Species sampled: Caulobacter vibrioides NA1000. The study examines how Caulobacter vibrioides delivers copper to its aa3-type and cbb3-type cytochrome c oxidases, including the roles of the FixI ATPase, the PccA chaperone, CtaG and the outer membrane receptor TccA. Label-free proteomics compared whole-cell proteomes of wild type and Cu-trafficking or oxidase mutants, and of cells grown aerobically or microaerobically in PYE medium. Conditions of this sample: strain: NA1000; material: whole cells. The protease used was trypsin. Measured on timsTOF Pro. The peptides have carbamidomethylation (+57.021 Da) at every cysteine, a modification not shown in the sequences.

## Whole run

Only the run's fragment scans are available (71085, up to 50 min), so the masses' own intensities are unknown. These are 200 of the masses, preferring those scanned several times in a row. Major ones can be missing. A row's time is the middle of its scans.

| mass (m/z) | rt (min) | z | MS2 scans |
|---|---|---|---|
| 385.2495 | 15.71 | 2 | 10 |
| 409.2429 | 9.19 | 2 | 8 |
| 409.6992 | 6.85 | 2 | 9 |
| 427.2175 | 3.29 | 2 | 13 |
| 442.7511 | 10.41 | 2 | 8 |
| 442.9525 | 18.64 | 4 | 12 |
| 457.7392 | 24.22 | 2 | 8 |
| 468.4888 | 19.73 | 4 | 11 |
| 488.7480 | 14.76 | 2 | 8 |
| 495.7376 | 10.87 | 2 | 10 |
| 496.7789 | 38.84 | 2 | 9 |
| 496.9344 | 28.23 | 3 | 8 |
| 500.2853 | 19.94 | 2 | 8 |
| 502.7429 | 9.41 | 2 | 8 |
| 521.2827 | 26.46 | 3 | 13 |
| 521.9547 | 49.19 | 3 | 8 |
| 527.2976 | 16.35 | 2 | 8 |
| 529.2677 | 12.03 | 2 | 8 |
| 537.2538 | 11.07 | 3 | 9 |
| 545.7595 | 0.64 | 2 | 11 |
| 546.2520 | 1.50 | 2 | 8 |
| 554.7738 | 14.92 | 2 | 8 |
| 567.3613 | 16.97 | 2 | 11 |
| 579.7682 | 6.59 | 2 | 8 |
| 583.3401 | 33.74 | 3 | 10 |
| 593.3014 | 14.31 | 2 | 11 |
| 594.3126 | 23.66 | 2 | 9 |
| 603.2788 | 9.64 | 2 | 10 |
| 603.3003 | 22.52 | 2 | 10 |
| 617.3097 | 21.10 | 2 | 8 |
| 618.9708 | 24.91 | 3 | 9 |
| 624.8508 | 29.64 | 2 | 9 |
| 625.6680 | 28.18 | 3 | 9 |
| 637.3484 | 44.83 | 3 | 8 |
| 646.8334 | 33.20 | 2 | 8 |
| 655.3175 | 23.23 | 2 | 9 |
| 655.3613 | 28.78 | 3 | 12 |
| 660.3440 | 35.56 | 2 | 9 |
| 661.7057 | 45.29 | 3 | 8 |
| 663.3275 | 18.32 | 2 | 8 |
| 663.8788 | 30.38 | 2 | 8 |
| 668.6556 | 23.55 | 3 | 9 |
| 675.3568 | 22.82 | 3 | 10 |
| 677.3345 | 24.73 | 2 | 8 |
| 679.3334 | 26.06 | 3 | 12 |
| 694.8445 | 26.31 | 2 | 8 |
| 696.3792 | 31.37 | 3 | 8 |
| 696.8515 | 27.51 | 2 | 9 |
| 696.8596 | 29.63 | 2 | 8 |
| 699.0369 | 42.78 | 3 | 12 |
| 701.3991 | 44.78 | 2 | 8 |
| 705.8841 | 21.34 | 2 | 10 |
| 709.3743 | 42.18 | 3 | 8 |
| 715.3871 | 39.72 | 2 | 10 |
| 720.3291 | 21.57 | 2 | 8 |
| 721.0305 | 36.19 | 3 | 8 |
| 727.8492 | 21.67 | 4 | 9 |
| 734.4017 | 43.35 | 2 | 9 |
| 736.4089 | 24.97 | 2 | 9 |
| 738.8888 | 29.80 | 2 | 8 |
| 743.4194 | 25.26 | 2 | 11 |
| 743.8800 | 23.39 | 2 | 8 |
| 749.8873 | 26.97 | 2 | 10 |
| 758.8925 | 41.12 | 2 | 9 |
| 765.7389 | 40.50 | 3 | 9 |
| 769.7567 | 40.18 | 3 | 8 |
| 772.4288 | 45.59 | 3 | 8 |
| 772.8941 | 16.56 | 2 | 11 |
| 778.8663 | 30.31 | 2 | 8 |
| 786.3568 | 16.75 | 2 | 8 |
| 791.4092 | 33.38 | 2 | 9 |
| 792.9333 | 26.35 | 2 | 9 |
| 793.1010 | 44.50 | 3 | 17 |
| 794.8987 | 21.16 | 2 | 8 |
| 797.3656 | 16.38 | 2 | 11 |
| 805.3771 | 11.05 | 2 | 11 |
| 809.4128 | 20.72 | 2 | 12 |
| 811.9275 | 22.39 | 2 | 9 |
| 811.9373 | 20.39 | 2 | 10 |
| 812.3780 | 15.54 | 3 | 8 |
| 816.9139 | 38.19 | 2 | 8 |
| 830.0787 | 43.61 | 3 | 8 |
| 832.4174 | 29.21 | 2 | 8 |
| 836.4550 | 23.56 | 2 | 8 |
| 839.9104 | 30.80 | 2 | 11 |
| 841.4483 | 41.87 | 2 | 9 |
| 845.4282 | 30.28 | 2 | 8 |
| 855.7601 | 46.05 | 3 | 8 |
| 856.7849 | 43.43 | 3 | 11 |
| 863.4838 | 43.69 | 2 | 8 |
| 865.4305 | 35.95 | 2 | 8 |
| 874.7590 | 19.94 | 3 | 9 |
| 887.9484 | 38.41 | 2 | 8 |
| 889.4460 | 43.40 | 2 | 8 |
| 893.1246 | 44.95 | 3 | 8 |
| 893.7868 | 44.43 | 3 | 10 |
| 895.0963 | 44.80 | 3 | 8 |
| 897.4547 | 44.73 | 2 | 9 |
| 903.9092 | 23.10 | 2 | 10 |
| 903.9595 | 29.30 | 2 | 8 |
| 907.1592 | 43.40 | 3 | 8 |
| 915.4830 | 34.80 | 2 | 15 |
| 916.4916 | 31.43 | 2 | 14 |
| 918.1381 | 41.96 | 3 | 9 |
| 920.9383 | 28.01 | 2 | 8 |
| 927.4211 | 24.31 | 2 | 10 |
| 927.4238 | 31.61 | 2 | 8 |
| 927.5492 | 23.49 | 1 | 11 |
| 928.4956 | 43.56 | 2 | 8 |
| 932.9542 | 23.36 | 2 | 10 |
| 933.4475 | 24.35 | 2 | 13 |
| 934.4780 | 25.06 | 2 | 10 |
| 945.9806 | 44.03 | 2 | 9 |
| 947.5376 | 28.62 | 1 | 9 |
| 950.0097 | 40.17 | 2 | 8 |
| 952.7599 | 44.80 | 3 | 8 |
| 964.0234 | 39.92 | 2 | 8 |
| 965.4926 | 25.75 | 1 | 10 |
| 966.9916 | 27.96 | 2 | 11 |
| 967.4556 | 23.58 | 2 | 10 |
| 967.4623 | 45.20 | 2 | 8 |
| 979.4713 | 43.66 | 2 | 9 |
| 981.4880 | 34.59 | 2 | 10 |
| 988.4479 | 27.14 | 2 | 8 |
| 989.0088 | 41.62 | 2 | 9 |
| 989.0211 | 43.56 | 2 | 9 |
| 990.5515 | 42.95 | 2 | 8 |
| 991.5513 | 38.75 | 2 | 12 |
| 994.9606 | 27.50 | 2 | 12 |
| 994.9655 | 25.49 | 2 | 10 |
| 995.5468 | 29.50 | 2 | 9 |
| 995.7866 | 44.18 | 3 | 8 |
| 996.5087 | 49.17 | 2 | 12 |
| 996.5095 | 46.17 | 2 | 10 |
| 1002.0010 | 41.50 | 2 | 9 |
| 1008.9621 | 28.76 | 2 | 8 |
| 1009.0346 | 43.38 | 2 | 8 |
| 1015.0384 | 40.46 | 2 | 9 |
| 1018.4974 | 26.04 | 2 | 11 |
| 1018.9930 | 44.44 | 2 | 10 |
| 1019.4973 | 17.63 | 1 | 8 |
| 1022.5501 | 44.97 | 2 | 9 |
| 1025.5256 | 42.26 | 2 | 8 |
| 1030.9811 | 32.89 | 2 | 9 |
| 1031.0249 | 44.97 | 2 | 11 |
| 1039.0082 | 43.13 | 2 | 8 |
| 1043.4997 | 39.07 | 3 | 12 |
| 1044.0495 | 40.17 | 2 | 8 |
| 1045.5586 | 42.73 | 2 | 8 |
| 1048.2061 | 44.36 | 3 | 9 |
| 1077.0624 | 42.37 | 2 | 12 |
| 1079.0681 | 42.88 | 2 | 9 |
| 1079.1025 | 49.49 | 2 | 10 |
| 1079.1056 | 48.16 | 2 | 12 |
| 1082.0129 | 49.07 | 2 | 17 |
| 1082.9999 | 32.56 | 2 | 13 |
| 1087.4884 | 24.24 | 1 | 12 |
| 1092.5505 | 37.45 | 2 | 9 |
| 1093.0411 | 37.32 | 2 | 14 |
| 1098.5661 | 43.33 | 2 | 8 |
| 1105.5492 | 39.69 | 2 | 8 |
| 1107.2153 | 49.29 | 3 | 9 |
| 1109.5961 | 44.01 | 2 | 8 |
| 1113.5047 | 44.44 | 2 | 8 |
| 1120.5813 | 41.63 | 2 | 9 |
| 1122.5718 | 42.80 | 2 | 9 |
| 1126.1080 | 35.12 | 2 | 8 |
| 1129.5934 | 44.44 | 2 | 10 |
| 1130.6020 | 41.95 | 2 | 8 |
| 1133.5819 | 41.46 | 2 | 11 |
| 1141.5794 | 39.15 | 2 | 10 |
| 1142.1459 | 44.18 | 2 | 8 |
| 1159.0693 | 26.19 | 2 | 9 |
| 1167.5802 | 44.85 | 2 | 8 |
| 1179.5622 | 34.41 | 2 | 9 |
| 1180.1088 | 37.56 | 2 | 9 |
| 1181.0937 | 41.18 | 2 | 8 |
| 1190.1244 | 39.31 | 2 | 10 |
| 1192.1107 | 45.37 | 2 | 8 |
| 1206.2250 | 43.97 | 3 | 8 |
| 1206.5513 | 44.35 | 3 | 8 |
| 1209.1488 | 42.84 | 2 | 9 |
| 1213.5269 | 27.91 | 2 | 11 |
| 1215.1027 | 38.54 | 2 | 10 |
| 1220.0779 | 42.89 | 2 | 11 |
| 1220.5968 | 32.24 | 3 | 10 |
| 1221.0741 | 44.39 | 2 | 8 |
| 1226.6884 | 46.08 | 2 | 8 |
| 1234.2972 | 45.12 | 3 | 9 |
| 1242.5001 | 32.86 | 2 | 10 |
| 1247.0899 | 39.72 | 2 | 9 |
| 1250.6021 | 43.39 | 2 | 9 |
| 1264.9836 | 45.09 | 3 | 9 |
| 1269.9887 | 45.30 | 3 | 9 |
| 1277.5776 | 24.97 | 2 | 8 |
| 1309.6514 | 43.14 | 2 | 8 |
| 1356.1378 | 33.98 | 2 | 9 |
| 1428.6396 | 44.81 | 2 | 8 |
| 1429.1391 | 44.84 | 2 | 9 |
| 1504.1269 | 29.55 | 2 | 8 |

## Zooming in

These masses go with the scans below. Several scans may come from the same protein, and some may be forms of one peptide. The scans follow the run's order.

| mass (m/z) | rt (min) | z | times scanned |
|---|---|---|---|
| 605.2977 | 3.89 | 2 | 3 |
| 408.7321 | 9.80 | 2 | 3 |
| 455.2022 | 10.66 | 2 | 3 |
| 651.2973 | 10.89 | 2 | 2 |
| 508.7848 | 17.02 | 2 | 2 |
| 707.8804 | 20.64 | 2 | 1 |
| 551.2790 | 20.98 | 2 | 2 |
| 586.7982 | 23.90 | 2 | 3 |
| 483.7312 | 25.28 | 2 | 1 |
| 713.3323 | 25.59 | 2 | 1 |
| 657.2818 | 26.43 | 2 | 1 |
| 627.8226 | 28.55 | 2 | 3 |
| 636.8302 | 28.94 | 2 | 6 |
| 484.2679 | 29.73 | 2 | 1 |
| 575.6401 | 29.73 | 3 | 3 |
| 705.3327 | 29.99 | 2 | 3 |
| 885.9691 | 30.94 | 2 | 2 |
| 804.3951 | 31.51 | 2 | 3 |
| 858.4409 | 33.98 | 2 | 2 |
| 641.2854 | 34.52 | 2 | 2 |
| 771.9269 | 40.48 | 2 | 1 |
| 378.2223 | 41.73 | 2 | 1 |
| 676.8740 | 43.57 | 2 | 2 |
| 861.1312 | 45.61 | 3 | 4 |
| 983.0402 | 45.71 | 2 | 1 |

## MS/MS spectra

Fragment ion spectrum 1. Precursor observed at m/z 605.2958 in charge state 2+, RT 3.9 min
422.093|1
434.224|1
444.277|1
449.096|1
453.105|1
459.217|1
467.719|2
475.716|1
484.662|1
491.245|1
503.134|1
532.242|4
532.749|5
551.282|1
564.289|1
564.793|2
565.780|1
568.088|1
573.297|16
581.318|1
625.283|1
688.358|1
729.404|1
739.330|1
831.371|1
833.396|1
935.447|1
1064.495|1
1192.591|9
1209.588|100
Match: KRGENTM(+15.99)TEK
Match confidence: 0.90
From: Small ribosomal subunit protein uS7 (rpsG, B8H415)
Peaks accounted for:
625.28: y5
739.33: y6
833.40: b7
467.72: b8^2+
532.24: b9^2+
459.22: b8-NH3^2+
573.30: prec-CH4SO^2+
1209.59: prec

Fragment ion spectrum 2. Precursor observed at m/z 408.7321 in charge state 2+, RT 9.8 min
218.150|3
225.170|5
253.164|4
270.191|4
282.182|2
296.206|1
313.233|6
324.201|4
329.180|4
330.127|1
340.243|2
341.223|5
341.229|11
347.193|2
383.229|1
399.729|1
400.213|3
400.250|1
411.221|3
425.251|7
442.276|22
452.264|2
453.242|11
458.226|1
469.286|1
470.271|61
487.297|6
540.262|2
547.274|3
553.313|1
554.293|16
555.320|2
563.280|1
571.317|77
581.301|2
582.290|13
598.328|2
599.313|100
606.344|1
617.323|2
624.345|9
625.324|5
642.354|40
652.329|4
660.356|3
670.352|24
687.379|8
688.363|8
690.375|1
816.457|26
Match: RLAEEAK
Match confidence: 0.99
From: ATP synthase subunit b (atpF, Q9AB66)
Peaks accounted for:
218.15: y2
347.19: y3
547.27: y5
660.36: y6
270.19: b2
341.23: b3
470.27: b4
599.31: b5
670.35: b6
329.18: y3-H2O
458.23: y4-H2O
253.16: b2-NH3
324.20: b3-NH3
452.26: b4-H2O
453.24: b4-NH3
581.30: b5-H2O
582.29: b5-NH3
313.23: a3
442.28: a4
571.32: a5
642.35: a6
399.73: prec-H2O^2+
816.46: prec
330.13: internal AEE

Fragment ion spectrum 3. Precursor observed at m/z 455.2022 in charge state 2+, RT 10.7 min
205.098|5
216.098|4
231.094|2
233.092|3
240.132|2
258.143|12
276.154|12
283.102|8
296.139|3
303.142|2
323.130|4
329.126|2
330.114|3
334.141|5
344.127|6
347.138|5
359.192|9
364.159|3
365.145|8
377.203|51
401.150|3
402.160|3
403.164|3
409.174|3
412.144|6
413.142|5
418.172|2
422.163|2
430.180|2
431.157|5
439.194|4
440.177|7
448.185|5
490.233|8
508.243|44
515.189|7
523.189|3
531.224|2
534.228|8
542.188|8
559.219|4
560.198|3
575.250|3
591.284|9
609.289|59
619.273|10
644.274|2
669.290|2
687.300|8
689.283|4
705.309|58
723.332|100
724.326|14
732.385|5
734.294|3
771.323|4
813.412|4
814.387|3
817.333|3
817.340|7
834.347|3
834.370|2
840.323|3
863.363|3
Match: GENTMTEK
Match confidence: 0.99
From: Small ribosomal subunit protein uS7 (rpsG, B8H415)
Peaks accounted for:
276.15: y2
377.20: y3
508.24: y4
609.29: y5
723.33: y6
402.16: b4
258.14: y2-H2O
359.19: y3-H2O
490.23: y4-H2O
591.28: y5-H2O
834.37: y7-H2O
283.10: b3-H2O
515.19: b5-H2O
216.10: internal NT
329.13: internal NTM-H2O
334.14: internal TMT
347.14: internal NTM
448.19: internal NTMT

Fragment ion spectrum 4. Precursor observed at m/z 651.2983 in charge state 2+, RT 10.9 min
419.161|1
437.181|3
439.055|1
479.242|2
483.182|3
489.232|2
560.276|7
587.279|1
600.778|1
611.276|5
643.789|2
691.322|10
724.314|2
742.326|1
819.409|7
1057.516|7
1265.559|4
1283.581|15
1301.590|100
Match: EDTHKMAEANR
Match confidence: 0.99
From: Small ribosomal subunit protein uS7 (rpsG, B8H415)
Peaks accounted for:
560.28: y5
691.32: y6
819.41: y7
1057.52: y9
483.18: b4
611.28: b5
742.33: b6
724.31: b6-H2O
1301.59: prec

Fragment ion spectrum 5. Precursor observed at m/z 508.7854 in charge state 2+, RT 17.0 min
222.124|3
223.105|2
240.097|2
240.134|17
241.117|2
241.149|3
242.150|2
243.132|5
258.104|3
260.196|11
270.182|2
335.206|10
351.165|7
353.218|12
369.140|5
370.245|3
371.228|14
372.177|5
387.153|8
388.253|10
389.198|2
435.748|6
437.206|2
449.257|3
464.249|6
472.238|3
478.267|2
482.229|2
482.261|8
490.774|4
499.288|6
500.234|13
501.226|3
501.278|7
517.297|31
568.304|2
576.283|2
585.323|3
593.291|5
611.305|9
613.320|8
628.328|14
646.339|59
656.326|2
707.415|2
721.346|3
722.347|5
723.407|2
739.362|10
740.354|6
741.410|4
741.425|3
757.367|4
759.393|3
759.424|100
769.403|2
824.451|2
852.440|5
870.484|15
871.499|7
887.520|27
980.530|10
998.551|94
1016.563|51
Match: EKLEEQIK
Match confidence: 0.99
From: ATP synthase subunit b (atpF, Q9AB66)
Peaks accounted for:
260.20: y2
388.25: y3
517.30: y4
646.34: y5
759.42: y6
887.52: y7
371.23: b3
757.37: b6
370.25: y3-H2O
499.29: y4-H2O
628.33: y5-H2O
741.41: y6-H2O
870.48: y7-NH3
435.75: y7-NH3^2+
240.13: b2-H2O
241.12: b2-NH3
353.22: b3-H2O
482.26: b4-H2O
611.31: b5-H2O
739.36: b6-H2O
852.44: b7-H2O
1016.56: prec
242.15: internal QI
243.13: internal LE
369.14: internal EEQ-H2O
372.18: internal LEE
387.15: internal EEQ
500.23: internal LEEQ

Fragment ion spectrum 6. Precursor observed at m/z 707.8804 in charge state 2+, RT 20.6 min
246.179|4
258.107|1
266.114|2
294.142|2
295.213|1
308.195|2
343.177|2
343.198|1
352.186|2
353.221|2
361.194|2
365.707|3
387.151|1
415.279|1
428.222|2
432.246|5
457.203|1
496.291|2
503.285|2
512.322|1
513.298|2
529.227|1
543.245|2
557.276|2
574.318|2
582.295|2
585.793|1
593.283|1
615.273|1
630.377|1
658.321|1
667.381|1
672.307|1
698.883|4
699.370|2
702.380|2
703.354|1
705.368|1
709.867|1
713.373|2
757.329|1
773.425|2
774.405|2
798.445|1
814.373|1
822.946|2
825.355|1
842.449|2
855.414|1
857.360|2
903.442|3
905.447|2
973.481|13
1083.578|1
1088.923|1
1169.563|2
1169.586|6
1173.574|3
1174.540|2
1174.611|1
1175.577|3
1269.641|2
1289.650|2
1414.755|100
Match: KIAQ(+0.98)AEAQAAADVK
Match confidence: 0.90
Close rivals: KIAQAEAQ(+0.98)AAADVK (prob. 0.05)
From: ATP synthase subunit b (atpF, Q9AB66)
Peaks accounted for, assuming the first:
246.18: y2
432.25: y4
503.29: y5
574.32: y6
702.38: y7
773.43: y8
973.48: y10
1173.57: y12
513.30: b5
713.37: b7
1169.59: b12
343.20: y3-H2O
343.18: y7-NH3^2+
1269.64: y13-NH3
295.21: b3-H2O
698.88: prec-H2O^2+
699.37: prec-NH3^2+
1414.76: prec
258.11: internal AAD

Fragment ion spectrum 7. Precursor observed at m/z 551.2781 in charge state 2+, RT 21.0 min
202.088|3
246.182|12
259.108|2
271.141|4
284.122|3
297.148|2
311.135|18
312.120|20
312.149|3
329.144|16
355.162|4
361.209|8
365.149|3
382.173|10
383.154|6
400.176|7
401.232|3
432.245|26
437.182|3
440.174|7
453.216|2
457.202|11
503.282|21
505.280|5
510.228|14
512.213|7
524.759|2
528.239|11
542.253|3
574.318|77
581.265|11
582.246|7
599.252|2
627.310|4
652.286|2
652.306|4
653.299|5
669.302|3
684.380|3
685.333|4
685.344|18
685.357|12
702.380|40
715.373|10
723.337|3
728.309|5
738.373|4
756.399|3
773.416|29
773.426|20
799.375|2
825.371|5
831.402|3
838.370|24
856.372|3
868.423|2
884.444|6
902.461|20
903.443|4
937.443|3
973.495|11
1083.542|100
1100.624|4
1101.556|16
Compared with scan 6, the neutral mass is about 313.20 Da lighter. Recurring here: that scan's y2, y4, y5, y6, y7, y8 and y10. Shifted by that mass: that scan's b7 to 400.18 (b4 here), b12 to 856.37 (b9 here).
Match: QAEAQAAADVK
Match confidence: 0.99
From: ATP synthase subunit b (atpF, Q9AB66)
Peaks accounted for:
246.18: y2
361.21: y3
432.25: y4
503.28: y5
574.32: y6
702.38: y7
773.42: y8
902.46: y9
973.50: y10
329.14: b3
400.18: b4
528.24: b5
856.37: b9
685.36: y7-NH3
756.40: y8-NH3
884.44: y9-H2O
311.14: b3-H2O
312.12: b3-NH3
382.17: b4-H2O
383.15: b4-NH3
510.23: b5-H2O
581.27: b6-H2O
582.25: b6-NH3
652.31: b7-H2O
653.30: b7-NH3
723.34: b8-H2O
838.37: b9-H2O
937.44: b10-H2O
1101.56: prec
271.14: internal AQA

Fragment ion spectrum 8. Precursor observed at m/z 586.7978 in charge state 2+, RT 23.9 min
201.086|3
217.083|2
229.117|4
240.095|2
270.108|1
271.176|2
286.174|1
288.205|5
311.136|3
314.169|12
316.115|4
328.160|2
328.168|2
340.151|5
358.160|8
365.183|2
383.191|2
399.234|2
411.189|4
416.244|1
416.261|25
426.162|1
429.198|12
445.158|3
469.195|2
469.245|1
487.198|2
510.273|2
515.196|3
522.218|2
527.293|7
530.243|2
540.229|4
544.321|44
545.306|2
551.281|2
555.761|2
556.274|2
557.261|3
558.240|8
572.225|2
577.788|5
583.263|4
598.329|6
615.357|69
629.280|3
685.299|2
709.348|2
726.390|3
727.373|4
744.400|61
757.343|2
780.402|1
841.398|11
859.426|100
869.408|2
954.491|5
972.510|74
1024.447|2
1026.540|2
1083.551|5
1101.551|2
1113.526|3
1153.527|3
Match: AELDEAQQLR
Match confidence: 0.99
From: ATP synthase subunit b (atpF, Q9AB66)
Peaks accounted for:
288.21: y2
416.26: y3
544.32: y4
615.36: y5
744.40: y6
859.43: y7
972.51: y8
1101.55: y9
551.28: y9^2+
201.09: b2
314.17: b3
429.20: b4
558.24: b5
629.28: b6
757.34: b7
271.18: y2-NH3
399.23: y3-NH3
527.29: y4-NH3
598.33: y5-NH3
726.39: y6-H2O
727.37: y6-NH3
954.49: y8-H2O
1083.55: y9-H2O
411.19: b4-H2O
540.23: b5-H2O
286.17: a3
530.24: a5
577.79: prec-H2O^2+
229.12: internal LD
316.12: internal DEA
328.16: internal AQQ
340.15: internal ELD-H2O
358.16: internal ELD

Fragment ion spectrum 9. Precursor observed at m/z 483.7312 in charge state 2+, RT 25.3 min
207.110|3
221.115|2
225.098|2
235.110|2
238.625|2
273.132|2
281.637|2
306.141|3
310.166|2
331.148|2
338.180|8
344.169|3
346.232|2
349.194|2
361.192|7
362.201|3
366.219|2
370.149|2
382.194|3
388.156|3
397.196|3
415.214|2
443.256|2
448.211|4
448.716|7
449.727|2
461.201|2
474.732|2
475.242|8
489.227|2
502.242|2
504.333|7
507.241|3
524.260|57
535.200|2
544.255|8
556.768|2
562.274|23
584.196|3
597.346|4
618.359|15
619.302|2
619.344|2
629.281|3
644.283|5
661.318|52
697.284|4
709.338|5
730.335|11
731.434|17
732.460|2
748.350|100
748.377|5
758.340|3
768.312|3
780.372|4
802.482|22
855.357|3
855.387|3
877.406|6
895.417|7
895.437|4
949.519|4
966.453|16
Match: AFSHYRW
Match confidence: 0.99
From: Small ribosomal subunit protein uS7 (rpsG, B8H415)
Peaks accounted for:
361.19: y2
524.26: y3
661.32: y4
748.35: y5
895.42: y6
448.21: y6^2+
306.14: b3
344.17: y2-NH3
644.28: y4-NH3
730.34: y5-H2O
877.41: y6-H2O
474.73: prec-H2O^2+
966.45: prec
225.10: internal SH

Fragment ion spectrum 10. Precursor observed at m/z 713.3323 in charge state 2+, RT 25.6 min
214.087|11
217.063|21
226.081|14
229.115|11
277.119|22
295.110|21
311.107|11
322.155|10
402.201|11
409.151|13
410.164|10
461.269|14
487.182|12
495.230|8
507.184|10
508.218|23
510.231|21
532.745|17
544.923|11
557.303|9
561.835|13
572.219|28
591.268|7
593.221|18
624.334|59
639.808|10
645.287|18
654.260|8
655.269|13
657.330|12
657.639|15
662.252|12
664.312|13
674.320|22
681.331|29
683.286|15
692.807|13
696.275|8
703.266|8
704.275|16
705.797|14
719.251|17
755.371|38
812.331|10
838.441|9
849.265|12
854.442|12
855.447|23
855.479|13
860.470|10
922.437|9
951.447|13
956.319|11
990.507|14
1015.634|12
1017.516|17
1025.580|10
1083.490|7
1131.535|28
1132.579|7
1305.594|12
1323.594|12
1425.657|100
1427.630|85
Match: FM(+15.99)NYVMYEGKK
Match confidence: 0.99
From: Small ribosomal subunit protein uS7 (rpsG, B8H415)
Peaks accounted for:
461.27: y4
624.33: y5
755.37: y6
854.44: y7
1017.52: y8
1131.54: y9
639.81: y10^2+
295.11: b2
409.15: b3
572.22: b4
508.22: b4-CH4SO
654.26: b5-NH3
681.33: prec-CH4SO^2+
1425.66: prec

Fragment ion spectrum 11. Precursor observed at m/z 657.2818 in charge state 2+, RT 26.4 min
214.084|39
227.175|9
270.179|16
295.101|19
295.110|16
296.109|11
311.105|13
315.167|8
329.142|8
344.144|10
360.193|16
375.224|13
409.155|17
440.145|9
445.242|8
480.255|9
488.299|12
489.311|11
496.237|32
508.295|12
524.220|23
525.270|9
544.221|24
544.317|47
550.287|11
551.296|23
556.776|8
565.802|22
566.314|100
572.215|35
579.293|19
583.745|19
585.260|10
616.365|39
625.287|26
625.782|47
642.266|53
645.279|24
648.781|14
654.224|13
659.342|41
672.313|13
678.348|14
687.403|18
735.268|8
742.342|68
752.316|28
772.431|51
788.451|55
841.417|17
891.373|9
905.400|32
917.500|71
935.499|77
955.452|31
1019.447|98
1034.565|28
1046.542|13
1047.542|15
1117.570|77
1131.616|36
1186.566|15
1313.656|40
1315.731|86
Compared with scan 10, this peptide measures about 112.10 Da lighter. Shared peaks include that scan's b2, b3 and b4. Moved by the same mass, divided by the ion's charge: scan 10's y7 to 742.34 (y6 here), y8 to 905.40 (y7 here), y9 to 1019.45 (y8 here), y10^2+ to 583.75 (y9^2+ here).
Match: FM(+15.99)NYVM(+15.99)YEGK
Match confidence: 0.99
From: Small ribosomal subunit protein uS7 (rpsG, B8H415)
Peaks accounted for:
496.24: y4
742.34: y6
905.40: y7
1019.45: y8
583.75: y9^2+
295.11: b2
409.16: b3
572.22: b4
315.17: y3-H2O
678.35: y6-CH4SO
955.45: y8-CH4SO
544.22: a4

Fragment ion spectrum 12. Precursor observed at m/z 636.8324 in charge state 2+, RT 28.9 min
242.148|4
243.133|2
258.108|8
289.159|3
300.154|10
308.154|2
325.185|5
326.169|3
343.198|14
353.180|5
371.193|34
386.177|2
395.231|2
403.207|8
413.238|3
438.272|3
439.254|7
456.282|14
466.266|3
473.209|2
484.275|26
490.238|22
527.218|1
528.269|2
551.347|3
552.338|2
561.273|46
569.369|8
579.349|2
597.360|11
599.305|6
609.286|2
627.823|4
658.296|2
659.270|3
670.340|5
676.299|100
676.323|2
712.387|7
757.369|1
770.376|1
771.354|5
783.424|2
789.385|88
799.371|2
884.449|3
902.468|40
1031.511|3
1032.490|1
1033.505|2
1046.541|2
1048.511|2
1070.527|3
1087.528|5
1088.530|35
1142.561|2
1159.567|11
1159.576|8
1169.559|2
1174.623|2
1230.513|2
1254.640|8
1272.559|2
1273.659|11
Match: LAGELLDASNNR
Match confidence: 0.99
From: Small ribosomal subunit protein uS7 (rpsG, B8H415)
Peaks accounted for:
289.16: y2
403.21: y3
490.24: y4
561.27: y5
676.30: y6
789.39: y7
902.47: y8
1031.51: y9
1088.53: y10
1159.57: y11
242.15: b3
371.19: b4
484.28: b5
597.36: b6
712.39: b7
783.42: b8
386.18: y3-NH3
473.21: y4-NH3
658.30: y6-H2O
659.27: y6-NH3
884.45: y8-H2O
1070.53: y10-H2O
353.18: b4-H2O
466.27: b5-H2O
579.35: b6-H2O
343.20: a4
456.28: a5
569.37: a6
627.82: prec-H2O^2+
243.13: internal EL
258.11: internal AGE
300.15: internal GEL
413.24: internal GELL

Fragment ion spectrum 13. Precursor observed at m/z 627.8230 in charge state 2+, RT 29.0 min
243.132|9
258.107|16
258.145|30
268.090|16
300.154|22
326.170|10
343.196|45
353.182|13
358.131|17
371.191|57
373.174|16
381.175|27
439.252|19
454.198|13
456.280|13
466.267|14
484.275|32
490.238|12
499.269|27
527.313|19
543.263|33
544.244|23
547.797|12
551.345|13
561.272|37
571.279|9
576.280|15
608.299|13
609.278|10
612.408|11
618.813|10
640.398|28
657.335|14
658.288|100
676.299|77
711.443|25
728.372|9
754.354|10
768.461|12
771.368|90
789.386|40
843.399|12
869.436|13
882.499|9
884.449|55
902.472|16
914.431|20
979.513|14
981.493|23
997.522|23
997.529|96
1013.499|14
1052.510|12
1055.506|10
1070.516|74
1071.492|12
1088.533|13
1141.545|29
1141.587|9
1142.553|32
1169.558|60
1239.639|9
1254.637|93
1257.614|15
Match: not identified

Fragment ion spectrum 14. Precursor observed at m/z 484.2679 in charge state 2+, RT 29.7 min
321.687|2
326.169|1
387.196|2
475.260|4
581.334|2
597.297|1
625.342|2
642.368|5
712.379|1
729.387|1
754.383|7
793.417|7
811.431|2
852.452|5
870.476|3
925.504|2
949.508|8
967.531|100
Match: PVEVRPDR
Match confidence: 0.98
From: Small ribosomal subunit protein uS7 (rpsG, B8H415)
Peaks accounted for:
387.20: y3
642.37: y5
321.69: y5^2+
870.48: y7
326.17: b3
581.33: b5
793.42: b7
625.34: y5-NH3
754.38: y6-NH3
852.45: y7-H2O
475.26: prec-H2O^2+
967.53: prec

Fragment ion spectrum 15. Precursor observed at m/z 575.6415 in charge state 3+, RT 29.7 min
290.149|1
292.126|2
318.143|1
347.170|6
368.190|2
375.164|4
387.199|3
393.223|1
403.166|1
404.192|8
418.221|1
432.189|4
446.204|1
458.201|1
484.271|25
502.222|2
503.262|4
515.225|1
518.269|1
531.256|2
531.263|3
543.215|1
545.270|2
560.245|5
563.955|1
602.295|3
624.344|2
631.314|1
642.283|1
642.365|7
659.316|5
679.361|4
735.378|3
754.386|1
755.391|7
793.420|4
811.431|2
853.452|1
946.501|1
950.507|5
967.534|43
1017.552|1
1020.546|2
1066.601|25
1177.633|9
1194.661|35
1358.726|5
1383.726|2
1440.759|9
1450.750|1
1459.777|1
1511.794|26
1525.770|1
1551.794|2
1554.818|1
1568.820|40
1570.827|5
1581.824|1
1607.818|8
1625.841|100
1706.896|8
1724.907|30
Match: VGGAT(-18.01)YQVPVEVRPDR
Match confidence: 0.90
From: Small ribosomal subunit protein uS7 (rpsG, B8H415)
Peaks accounted for:
290.15: y2
387.20: y3
642.37: y5
967.53: y8
484.27: y8^2+
1066.60: y9
1194.66: y10
679.36: y11^2+
1440.76: y12
1511.79: y13
1568.82: y14
1625.84: y15
368.19: b5
531.26: b6
659.32: b7
754.39: y6-NH3
853.45: y7-NH3
950.51: y8-NH3
1177.63: y10-NH3
1551.79: y14-NH3
1607.82: y15-H2O
642.28: b7-NH3
503.26: a6
1724.91: prec
318.14: internal AT(-18.01)Y
375.16: internal T(-18.01)YQ
446.20: internal AT(-18.01)YQ

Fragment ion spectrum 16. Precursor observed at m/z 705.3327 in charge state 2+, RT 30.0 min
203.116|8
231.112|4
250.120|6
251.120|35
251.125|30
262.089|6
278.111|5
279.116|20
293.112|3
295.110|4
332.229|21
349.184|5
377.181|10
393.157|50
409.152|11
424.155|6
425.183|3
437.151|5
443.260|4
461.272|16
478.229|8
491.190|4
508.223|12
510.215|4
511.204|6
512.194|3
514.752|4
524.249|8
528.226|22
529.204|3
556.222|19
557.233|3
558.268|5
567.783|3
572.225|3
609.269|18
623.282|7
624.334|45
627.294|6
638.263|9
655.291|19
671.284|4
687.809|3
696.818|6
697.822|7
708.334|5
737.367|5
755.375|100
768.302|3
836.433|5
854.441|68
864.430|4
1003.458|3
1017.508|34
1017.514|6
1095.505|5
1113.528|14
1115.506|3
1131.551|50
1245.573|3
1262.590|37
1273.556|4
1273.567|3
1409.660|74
Against scan 10, the neutral mass is about 16.00 Da lighter. Recurring here: that scan's y4, y5, y6, y7, y8 and y9. Moved by the same mass: that scan's b2 to 279.12, b3 to 393.16, b4 to 556.22.
Match: FMNYVMYEGKK
Match confidence: 0.99
From: Small ribosomal subunit protein uS7 (rpsG, B8H415)
Peaks accounted for:
332.23: y3
461.27: y4
624.33: y5
755.38: y6
854.44: y7
1017.51: y8
1131.55: y9
1262.59: y10
279.12: b2
393.16: b3
556.22: b4
655.29: b5
443.26: y4-H2O
737.37: y6-H2O
836.43: y7-H2O
1245.57: y10-NH3
638.26: b5-NH3
251.12: a2
528.23: a4
627.29: a5
696.82: prec-NH3^2+
1409.66: prec
250.12: internal NY-CO
278.11: internal NY
293.11: internal YE
295.11: internal MY
377.18: internal NYV
409.15: internal MNY
424.16: internal MYE
478.23: internal YEGK
508.22: internal MNYV

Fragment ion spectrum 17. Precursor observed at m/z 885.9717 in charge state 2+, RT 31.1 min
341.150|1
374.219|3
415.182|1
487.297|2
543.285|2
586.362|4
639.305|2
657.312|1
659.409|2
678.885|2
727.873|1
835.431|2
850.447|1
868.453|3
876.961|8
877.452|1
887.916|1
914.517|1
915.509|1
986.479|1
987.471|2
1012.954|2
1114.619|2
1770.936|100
Match: AIDDKNSLEQAVIAQR
Match confidence: 0.99
From: Multidrug resistance protein A, efflux pump (CCNA_03830, A0A0H3CCL9)
Peaks accounted for:
374.22: y3
487.30: y4
586.36: y5
914.52: y8
1114.62: y10
678.89: y12^2+
850.45: y15^2+
415.18: b4
543.29: b5
657.31: b6
986.48: b9
727.87: y13-NH3^2+
639.31: b6-H2O
876.96: prec-H2O^2+
877.45: prec-NH3^2+
1770.94: prec

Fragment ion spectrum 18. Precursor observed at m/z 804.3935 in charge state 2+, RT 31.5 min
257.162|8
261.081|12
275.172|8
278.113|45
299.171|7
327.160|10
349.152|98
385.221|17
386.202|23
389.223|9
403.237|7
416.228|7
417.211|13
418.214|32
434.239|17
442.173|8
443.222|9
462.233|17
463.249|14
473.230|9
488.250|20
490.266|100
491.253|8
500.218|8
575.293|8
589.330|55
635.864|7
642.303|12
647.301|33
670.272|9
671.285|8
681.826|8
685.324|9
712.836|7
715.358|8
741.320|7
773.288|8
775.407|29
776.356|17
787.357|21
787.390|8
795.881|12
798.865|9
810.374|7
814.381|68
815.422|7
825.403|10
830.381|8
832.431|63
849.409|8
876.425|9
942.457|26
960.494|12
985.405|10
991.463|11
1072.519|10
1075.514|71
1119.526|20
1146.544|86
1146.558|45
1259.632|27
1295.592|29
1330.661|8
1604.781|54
Match: YNALADQGWVSQQK
Match confidence: 0.99
From: Multidrug resistance protein A, efflux pump (CCNA_03830, A0A0H3CCL9)
Peaks accounted for:
275.17: y2
403.24: y3
490.27: y4
589.33: y5
775.41: y6
832.43: y7
960.49: y8
1075.51: y9
1146.56: y10
1259.63: y11
1330.66: y12
278.11: b2
349.15: b3
462.23: b4
776.36: b7
257.16: y2-H2O
385.22: y3-H2O
386.20: y3-NH3
473.23: y4-NH3
434.24: a4
795.88: prec-NH3^2+
299.17: internal NAL
443.22: internal VSQQ

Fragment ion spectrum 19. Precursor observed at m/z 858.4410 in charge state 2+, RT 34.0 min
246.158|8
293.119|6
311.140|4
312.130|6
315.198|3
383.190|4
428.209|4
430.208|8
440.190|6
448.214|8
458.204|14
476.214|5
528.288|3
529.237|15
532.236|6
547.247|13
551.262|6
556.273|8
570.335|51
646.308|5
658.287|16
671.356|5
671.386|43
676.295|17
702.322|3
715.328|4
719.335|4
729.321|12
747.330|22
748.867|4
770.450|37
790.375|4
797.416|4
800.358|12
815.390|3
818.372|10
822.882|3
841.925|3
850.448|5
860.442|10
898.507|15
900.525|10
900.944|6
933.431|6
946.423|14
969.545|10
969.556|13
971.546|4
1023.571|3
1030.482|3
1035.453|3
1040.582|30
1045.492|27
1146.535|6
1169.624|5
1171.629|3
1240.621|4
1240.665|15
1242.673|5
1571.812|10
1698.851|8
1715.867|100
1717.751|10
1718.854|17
Match: SGPSFAEAAQVTPQVAR
Match confidence: 0.99
From: Multidrug resistance protein A, efflux pump (CCNA_03830, A0A0H3CCL9)
Peaks accounted for:
246.16: y2
570.34: y5
671.39: y6
770.45: y7
898.51: y8
969.55: y9
1040.58: y10
1169.62: y11
1240.67: y12
1571.81: y15
476.21: b5
547.25: b6
676.30: b7
747.33: b8
818.37: b9
946.42: b10
1045.49: b11
1146.54: b12
458.20: b5-H2O
529.24: b6-H2O
658.29: b7-H2O
729.32: b8-H2O
800.36: b9-H2O
719.34: a8
790.38: a9
1715.87: prec
532.24: internal PSFAE

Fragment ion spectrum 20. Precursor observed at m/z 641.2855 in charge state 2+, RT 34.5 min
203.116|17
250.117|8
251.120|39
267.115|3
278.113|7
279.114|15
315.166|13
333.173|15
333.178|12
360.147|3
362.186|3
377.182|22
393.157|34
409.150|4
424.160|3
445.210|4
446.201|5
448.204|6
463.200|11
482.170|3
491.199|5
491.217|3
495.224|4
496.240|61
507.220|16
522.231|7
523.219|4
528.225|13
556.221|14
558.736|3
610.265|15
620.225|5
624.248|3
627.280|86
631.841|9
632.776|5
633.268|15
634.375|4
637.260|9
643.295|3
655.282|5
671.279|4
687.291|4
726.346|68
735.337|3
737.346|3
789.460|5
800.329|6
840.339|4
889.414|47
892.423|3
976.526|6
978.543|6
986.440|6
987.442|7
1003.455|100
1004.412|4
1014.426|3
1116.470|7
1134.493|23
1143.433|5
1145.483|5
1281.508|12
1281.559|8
Relative to scan 16, the neutral mass is about 128.09 Da lighter. Shared peaks include that scan's b2, b3, b4 and b5. Moved by the same mass: scan 16's y4 to 333.18 (y3 here), y5 to 496.24 (y4 here), y6 to 627.28 (y5 here), y7 to 726.35 (y6 here), y8 to 889.41 (y7 here).
Match: FMNYVMYEGK
Match confidence: 0.99
From: Small ribosomal subunit protein uS7 (rpsG, B8H415)
Peaks accounted for:
333.18: y3
496.24: y4
627.28: y5
726.35: y6
889.41: y7
445.21: y7^2+
1003.46: y8
1134.49: y9
279.11: b2
393.16: b3
556.22: b4
655.28: b5
315.17: y3-H2O
986.44: y8-NH3
1116.47: y9-H2O
558.74: y9-H2O^2+
251.12: a2
528.23: a4
632.78: prec-NH3^2+
1281.56: prec
250.12: internal NY-CO
278.11: internal NY
377.18: internal NYV
409.15: internal MNY
523.22: internal VMYE
987.44: y8-NH3 isotope

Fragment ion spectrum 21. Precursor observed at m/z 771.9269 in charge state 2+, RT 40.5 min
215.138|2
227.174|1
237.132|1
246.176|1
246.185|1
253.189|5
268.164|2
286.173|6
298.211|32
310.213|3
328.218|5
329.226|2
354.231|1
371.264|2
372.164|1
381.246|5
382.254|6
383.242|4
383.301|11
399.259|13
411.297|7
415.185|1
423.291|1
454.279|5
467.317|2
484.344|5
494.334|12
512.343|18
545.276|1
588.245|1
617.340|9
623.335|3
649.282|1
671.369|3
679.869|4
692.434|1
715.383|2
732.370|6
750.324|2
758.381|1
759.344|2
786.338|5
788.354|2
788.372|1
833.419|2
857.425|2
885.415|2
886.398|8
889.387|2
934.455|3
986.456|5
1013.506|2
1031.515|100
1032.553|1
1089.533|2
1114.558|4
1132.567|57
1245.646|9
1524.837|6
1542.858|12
Match: TLLLADEAATQALGR
Match confidence: 0.55
From: tRNA threonylcarbamoyladenosine biosynthesis protein TsaE (B7Z12_02970, A0A258DDC7), if the peptide is right
Peaks accounted for:
1031.52: y10
215.14: b2
328.22: b3
512.34: b5
1013.51: y10-H2O
310.21: b3-H2O
423.29: b4-H2O
494.33: b5-H2O
1542.86: prec
298.21: internal LLA
411.30: internal LLLA

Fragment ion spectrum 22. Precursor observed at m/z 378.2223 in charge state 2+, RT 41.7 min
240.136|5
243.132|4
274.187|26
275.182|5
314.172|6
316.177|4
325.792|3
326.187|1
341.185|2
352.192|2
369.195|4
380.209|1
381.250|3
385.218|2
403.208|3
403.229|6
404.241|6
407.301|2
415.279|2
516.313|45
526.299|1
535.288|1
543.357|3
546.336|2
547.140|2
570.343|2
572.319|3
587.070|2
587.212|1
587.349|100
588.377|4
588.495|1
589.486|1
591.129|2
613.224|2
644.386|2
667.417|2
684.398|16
Match: APAIEVR
Match confidence: 0.99
From: Small ribosomal subunit protein uS7 (rpsG, B8H415)
Peaks accounted for:
274.19: y2
403.23: y3
516.31: y4
587.35: y5
684.40: y6
240.14: b3
385.22: y3-H2O
243.13: internal IE
314.17: internal AIE

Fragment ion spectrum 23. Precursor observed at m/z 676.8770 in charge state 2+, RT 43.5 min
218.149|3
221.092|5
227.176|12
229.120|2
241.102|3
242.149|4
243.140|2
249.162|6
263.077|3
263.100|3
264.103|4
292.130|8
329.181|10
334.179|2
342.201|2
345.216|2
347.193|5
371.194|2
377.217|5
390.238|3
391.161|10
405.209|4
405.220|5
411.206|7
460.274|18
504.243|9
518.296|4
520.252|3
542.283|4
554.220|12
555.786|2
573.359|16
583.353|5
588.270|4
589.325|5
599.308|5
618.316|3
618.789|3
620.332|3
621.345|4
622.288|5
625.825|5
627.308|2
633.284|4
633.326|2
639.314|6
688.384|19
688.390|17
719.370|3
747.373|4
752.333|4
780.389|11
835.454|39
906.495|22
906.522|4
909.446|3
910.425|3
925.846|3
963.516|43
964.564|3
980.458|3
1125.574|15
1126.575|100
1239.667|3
Match: IIYGAFDILEAK
Match confidence: 0.99
From: Small ribosomal subunit protein uS7 (rpsG, B8H415)
Peaks accounted for:
218.15: y2
347.19: y3
460.27: y4
573.36: y5
688.39: y6
835.45: y7
906.50: y8
963.52: y9
1126.58: y10
1239.67: y11
620.33: y11^2+
227.18: b2
390.24: b3
518.30: b5
780.39: b7
329.18: y3-H2O
221.09: internal YG
229.12: internal DI
263.10: internal FD
292.13: internal YGA
342.20: internal DIL
391.16: internal GAFD

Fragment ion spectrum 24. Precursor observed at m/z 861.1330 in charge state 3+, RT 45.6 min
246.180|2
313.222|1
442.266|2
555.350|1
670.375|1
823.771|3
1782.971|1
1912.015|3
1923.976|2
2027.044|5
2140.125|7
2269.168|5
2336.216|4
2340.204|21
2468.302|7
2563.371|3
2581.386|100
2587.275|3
Match: IKAELDEAQQLREEAQALLADVK
Match confidence: 0.75
Close rivals: IKAELDEAQQLREEAQGLLAEVK (prob. 0.15)
From: ATP synthase subunit b (atpF, Q9AB66), if the peptide is right
Peaks accounted for, assuming the first:
246.18: y2
1782.97: y16
1912.02: y17
2027.04: y18
2140.13: y19
2269.17: y20
2340.20: y21
2468.30: y22
313.22: b3
442.27: b4
555.35: b5
670.38: b6
1923.98: b17
2336.22: b21
2581.39: prec

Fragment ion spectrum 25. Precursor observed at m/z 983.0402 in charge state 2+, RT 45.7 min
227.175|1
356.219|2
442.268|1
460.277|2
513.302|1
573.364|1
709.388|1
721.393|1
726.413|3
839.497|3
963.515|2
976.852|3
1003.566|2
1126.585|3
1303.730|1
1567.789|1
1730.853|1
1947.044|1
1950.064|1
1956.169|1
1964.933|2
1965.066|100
Relative to scan 23, the neutral mass is about 612.33 Da heavier. Shared peaks include that scan's y4, y5, y9 and y10. Moved by the same mass: scan 23's b2 to 839.50 (b8 here).
Match: KAVAENIIYGAFDILEAK
Match confidence: 0.90
From: Small ribosomal subunit protein uS7 (rpsG, B8H415)
Peaks accounted for:
460.28: y4
573.36: y5
963.52: y9
1126.59: y10
726.41: b7
839.50: b8
442.27: y4-H2O
709.39: b7-NH3
1965.07: prec

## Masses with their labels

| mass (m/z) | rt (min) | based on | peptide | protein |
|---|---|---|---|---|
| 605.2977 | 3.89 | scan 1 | KRGENTM(+15.99)TEK | rpsG |
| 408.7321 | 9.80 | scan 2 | RLAEEAK | atpF |
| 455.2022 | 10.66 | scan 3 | GENTMTEK | rpsG |
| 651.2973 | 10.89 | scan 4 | EDTHKMAEANR | rpsG |
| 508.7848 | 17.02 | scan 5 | EKLEEQIK | atpF |
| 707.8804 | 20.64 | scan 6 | KIAQ(+0.98)AEAQAAADVK (site uncertain) | atpF |
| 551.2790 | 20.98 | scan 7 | QAEAQAAADVK | atpF |
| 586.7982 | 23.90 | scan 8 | AELDEAQQLR | atpF |
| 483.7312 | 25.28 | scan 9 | AFSHYRW | rpsG |
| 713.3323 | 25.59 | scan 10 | FM(+15.99)NYVMYEGKK | rpsG |
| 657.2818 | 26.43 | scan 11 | FM(+15.99)NYVM(+15.99)YEGK | rpsG |
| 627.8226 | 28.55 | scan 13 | no label | - |
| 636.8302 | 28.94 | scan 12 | LAGELLDASNNR | rpsG |
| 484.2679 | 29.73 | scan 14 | PVEVRPDR | rpsG |
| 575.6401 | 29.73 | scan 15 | VGGAT(-18.01)YQVPVEVRPDR | rpsG |
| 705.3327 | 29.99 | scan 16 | FMNYVMYEGKK | rpsG |
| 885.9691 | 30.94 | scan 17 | AIDDKNSLEQAVIAQR | Multidrug resistance protein A, efflux pump (A0A0H3CCL9) |
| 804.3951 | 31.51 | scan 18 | YNALADQGWVSQQK | Multidrug resistance protein A, efflux pump (A0A0H3CCL9) |
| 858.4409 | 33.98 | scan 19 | SGPSFAEAAQVTPQVAR | Multidrug resistance protein A, efflux pump (A0A0H3CCL9) |
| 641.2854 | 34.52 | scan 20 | FMNYVMYEGK | rpsG |
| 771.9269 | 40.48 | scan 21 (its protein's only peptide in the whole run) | TLLLADEAATQALGR (uncertain) | tRNA threonylcarbamoyladenosine biosynthesis protein TsaE (A0A258DDC7), if the peptide is right (rests on one peptide) |
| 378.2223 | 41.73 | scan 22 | APAIEVR | rpsG |
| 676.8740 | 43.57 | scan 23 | IIYGAFDILEAK | rpsG |
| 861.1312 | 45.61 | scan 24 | IKAELDEAQQLREEAQALLADVK (uncertain) | atpF, if the peptide is right |
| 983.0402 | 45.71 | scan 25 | KAVAENIIYGAFDILEAK | rpsG |

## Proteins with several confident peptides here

- Scans 1, 3, 4, 9, 10, 11, 12, 14, 15, 16, 20, 22, 23 and 25: 12 peptides of Small ribosomal subunit protein uS7 (rpsG, B8H415). These scans cover residues 26-53, 71-77, 81-96, 111-132 and 140-157 of its 157 residues.
- Scans 2, 5, 6, 7 and 8: 5 peptides of ATP synthase subunit b (atpF, Q9AB66). These scans cover residues 50-59, 93-107 and 116-129 of its 169 residues. Scan 24 may belong here too.
- Scans 17, 18 and 19: 3 peptides of Multidrug resistance protein A, efflux pump (CCNA_03830, A0A0H3CCL9). These scans cover residues 106-121, 142-155 and 348-364 of its 369 residues.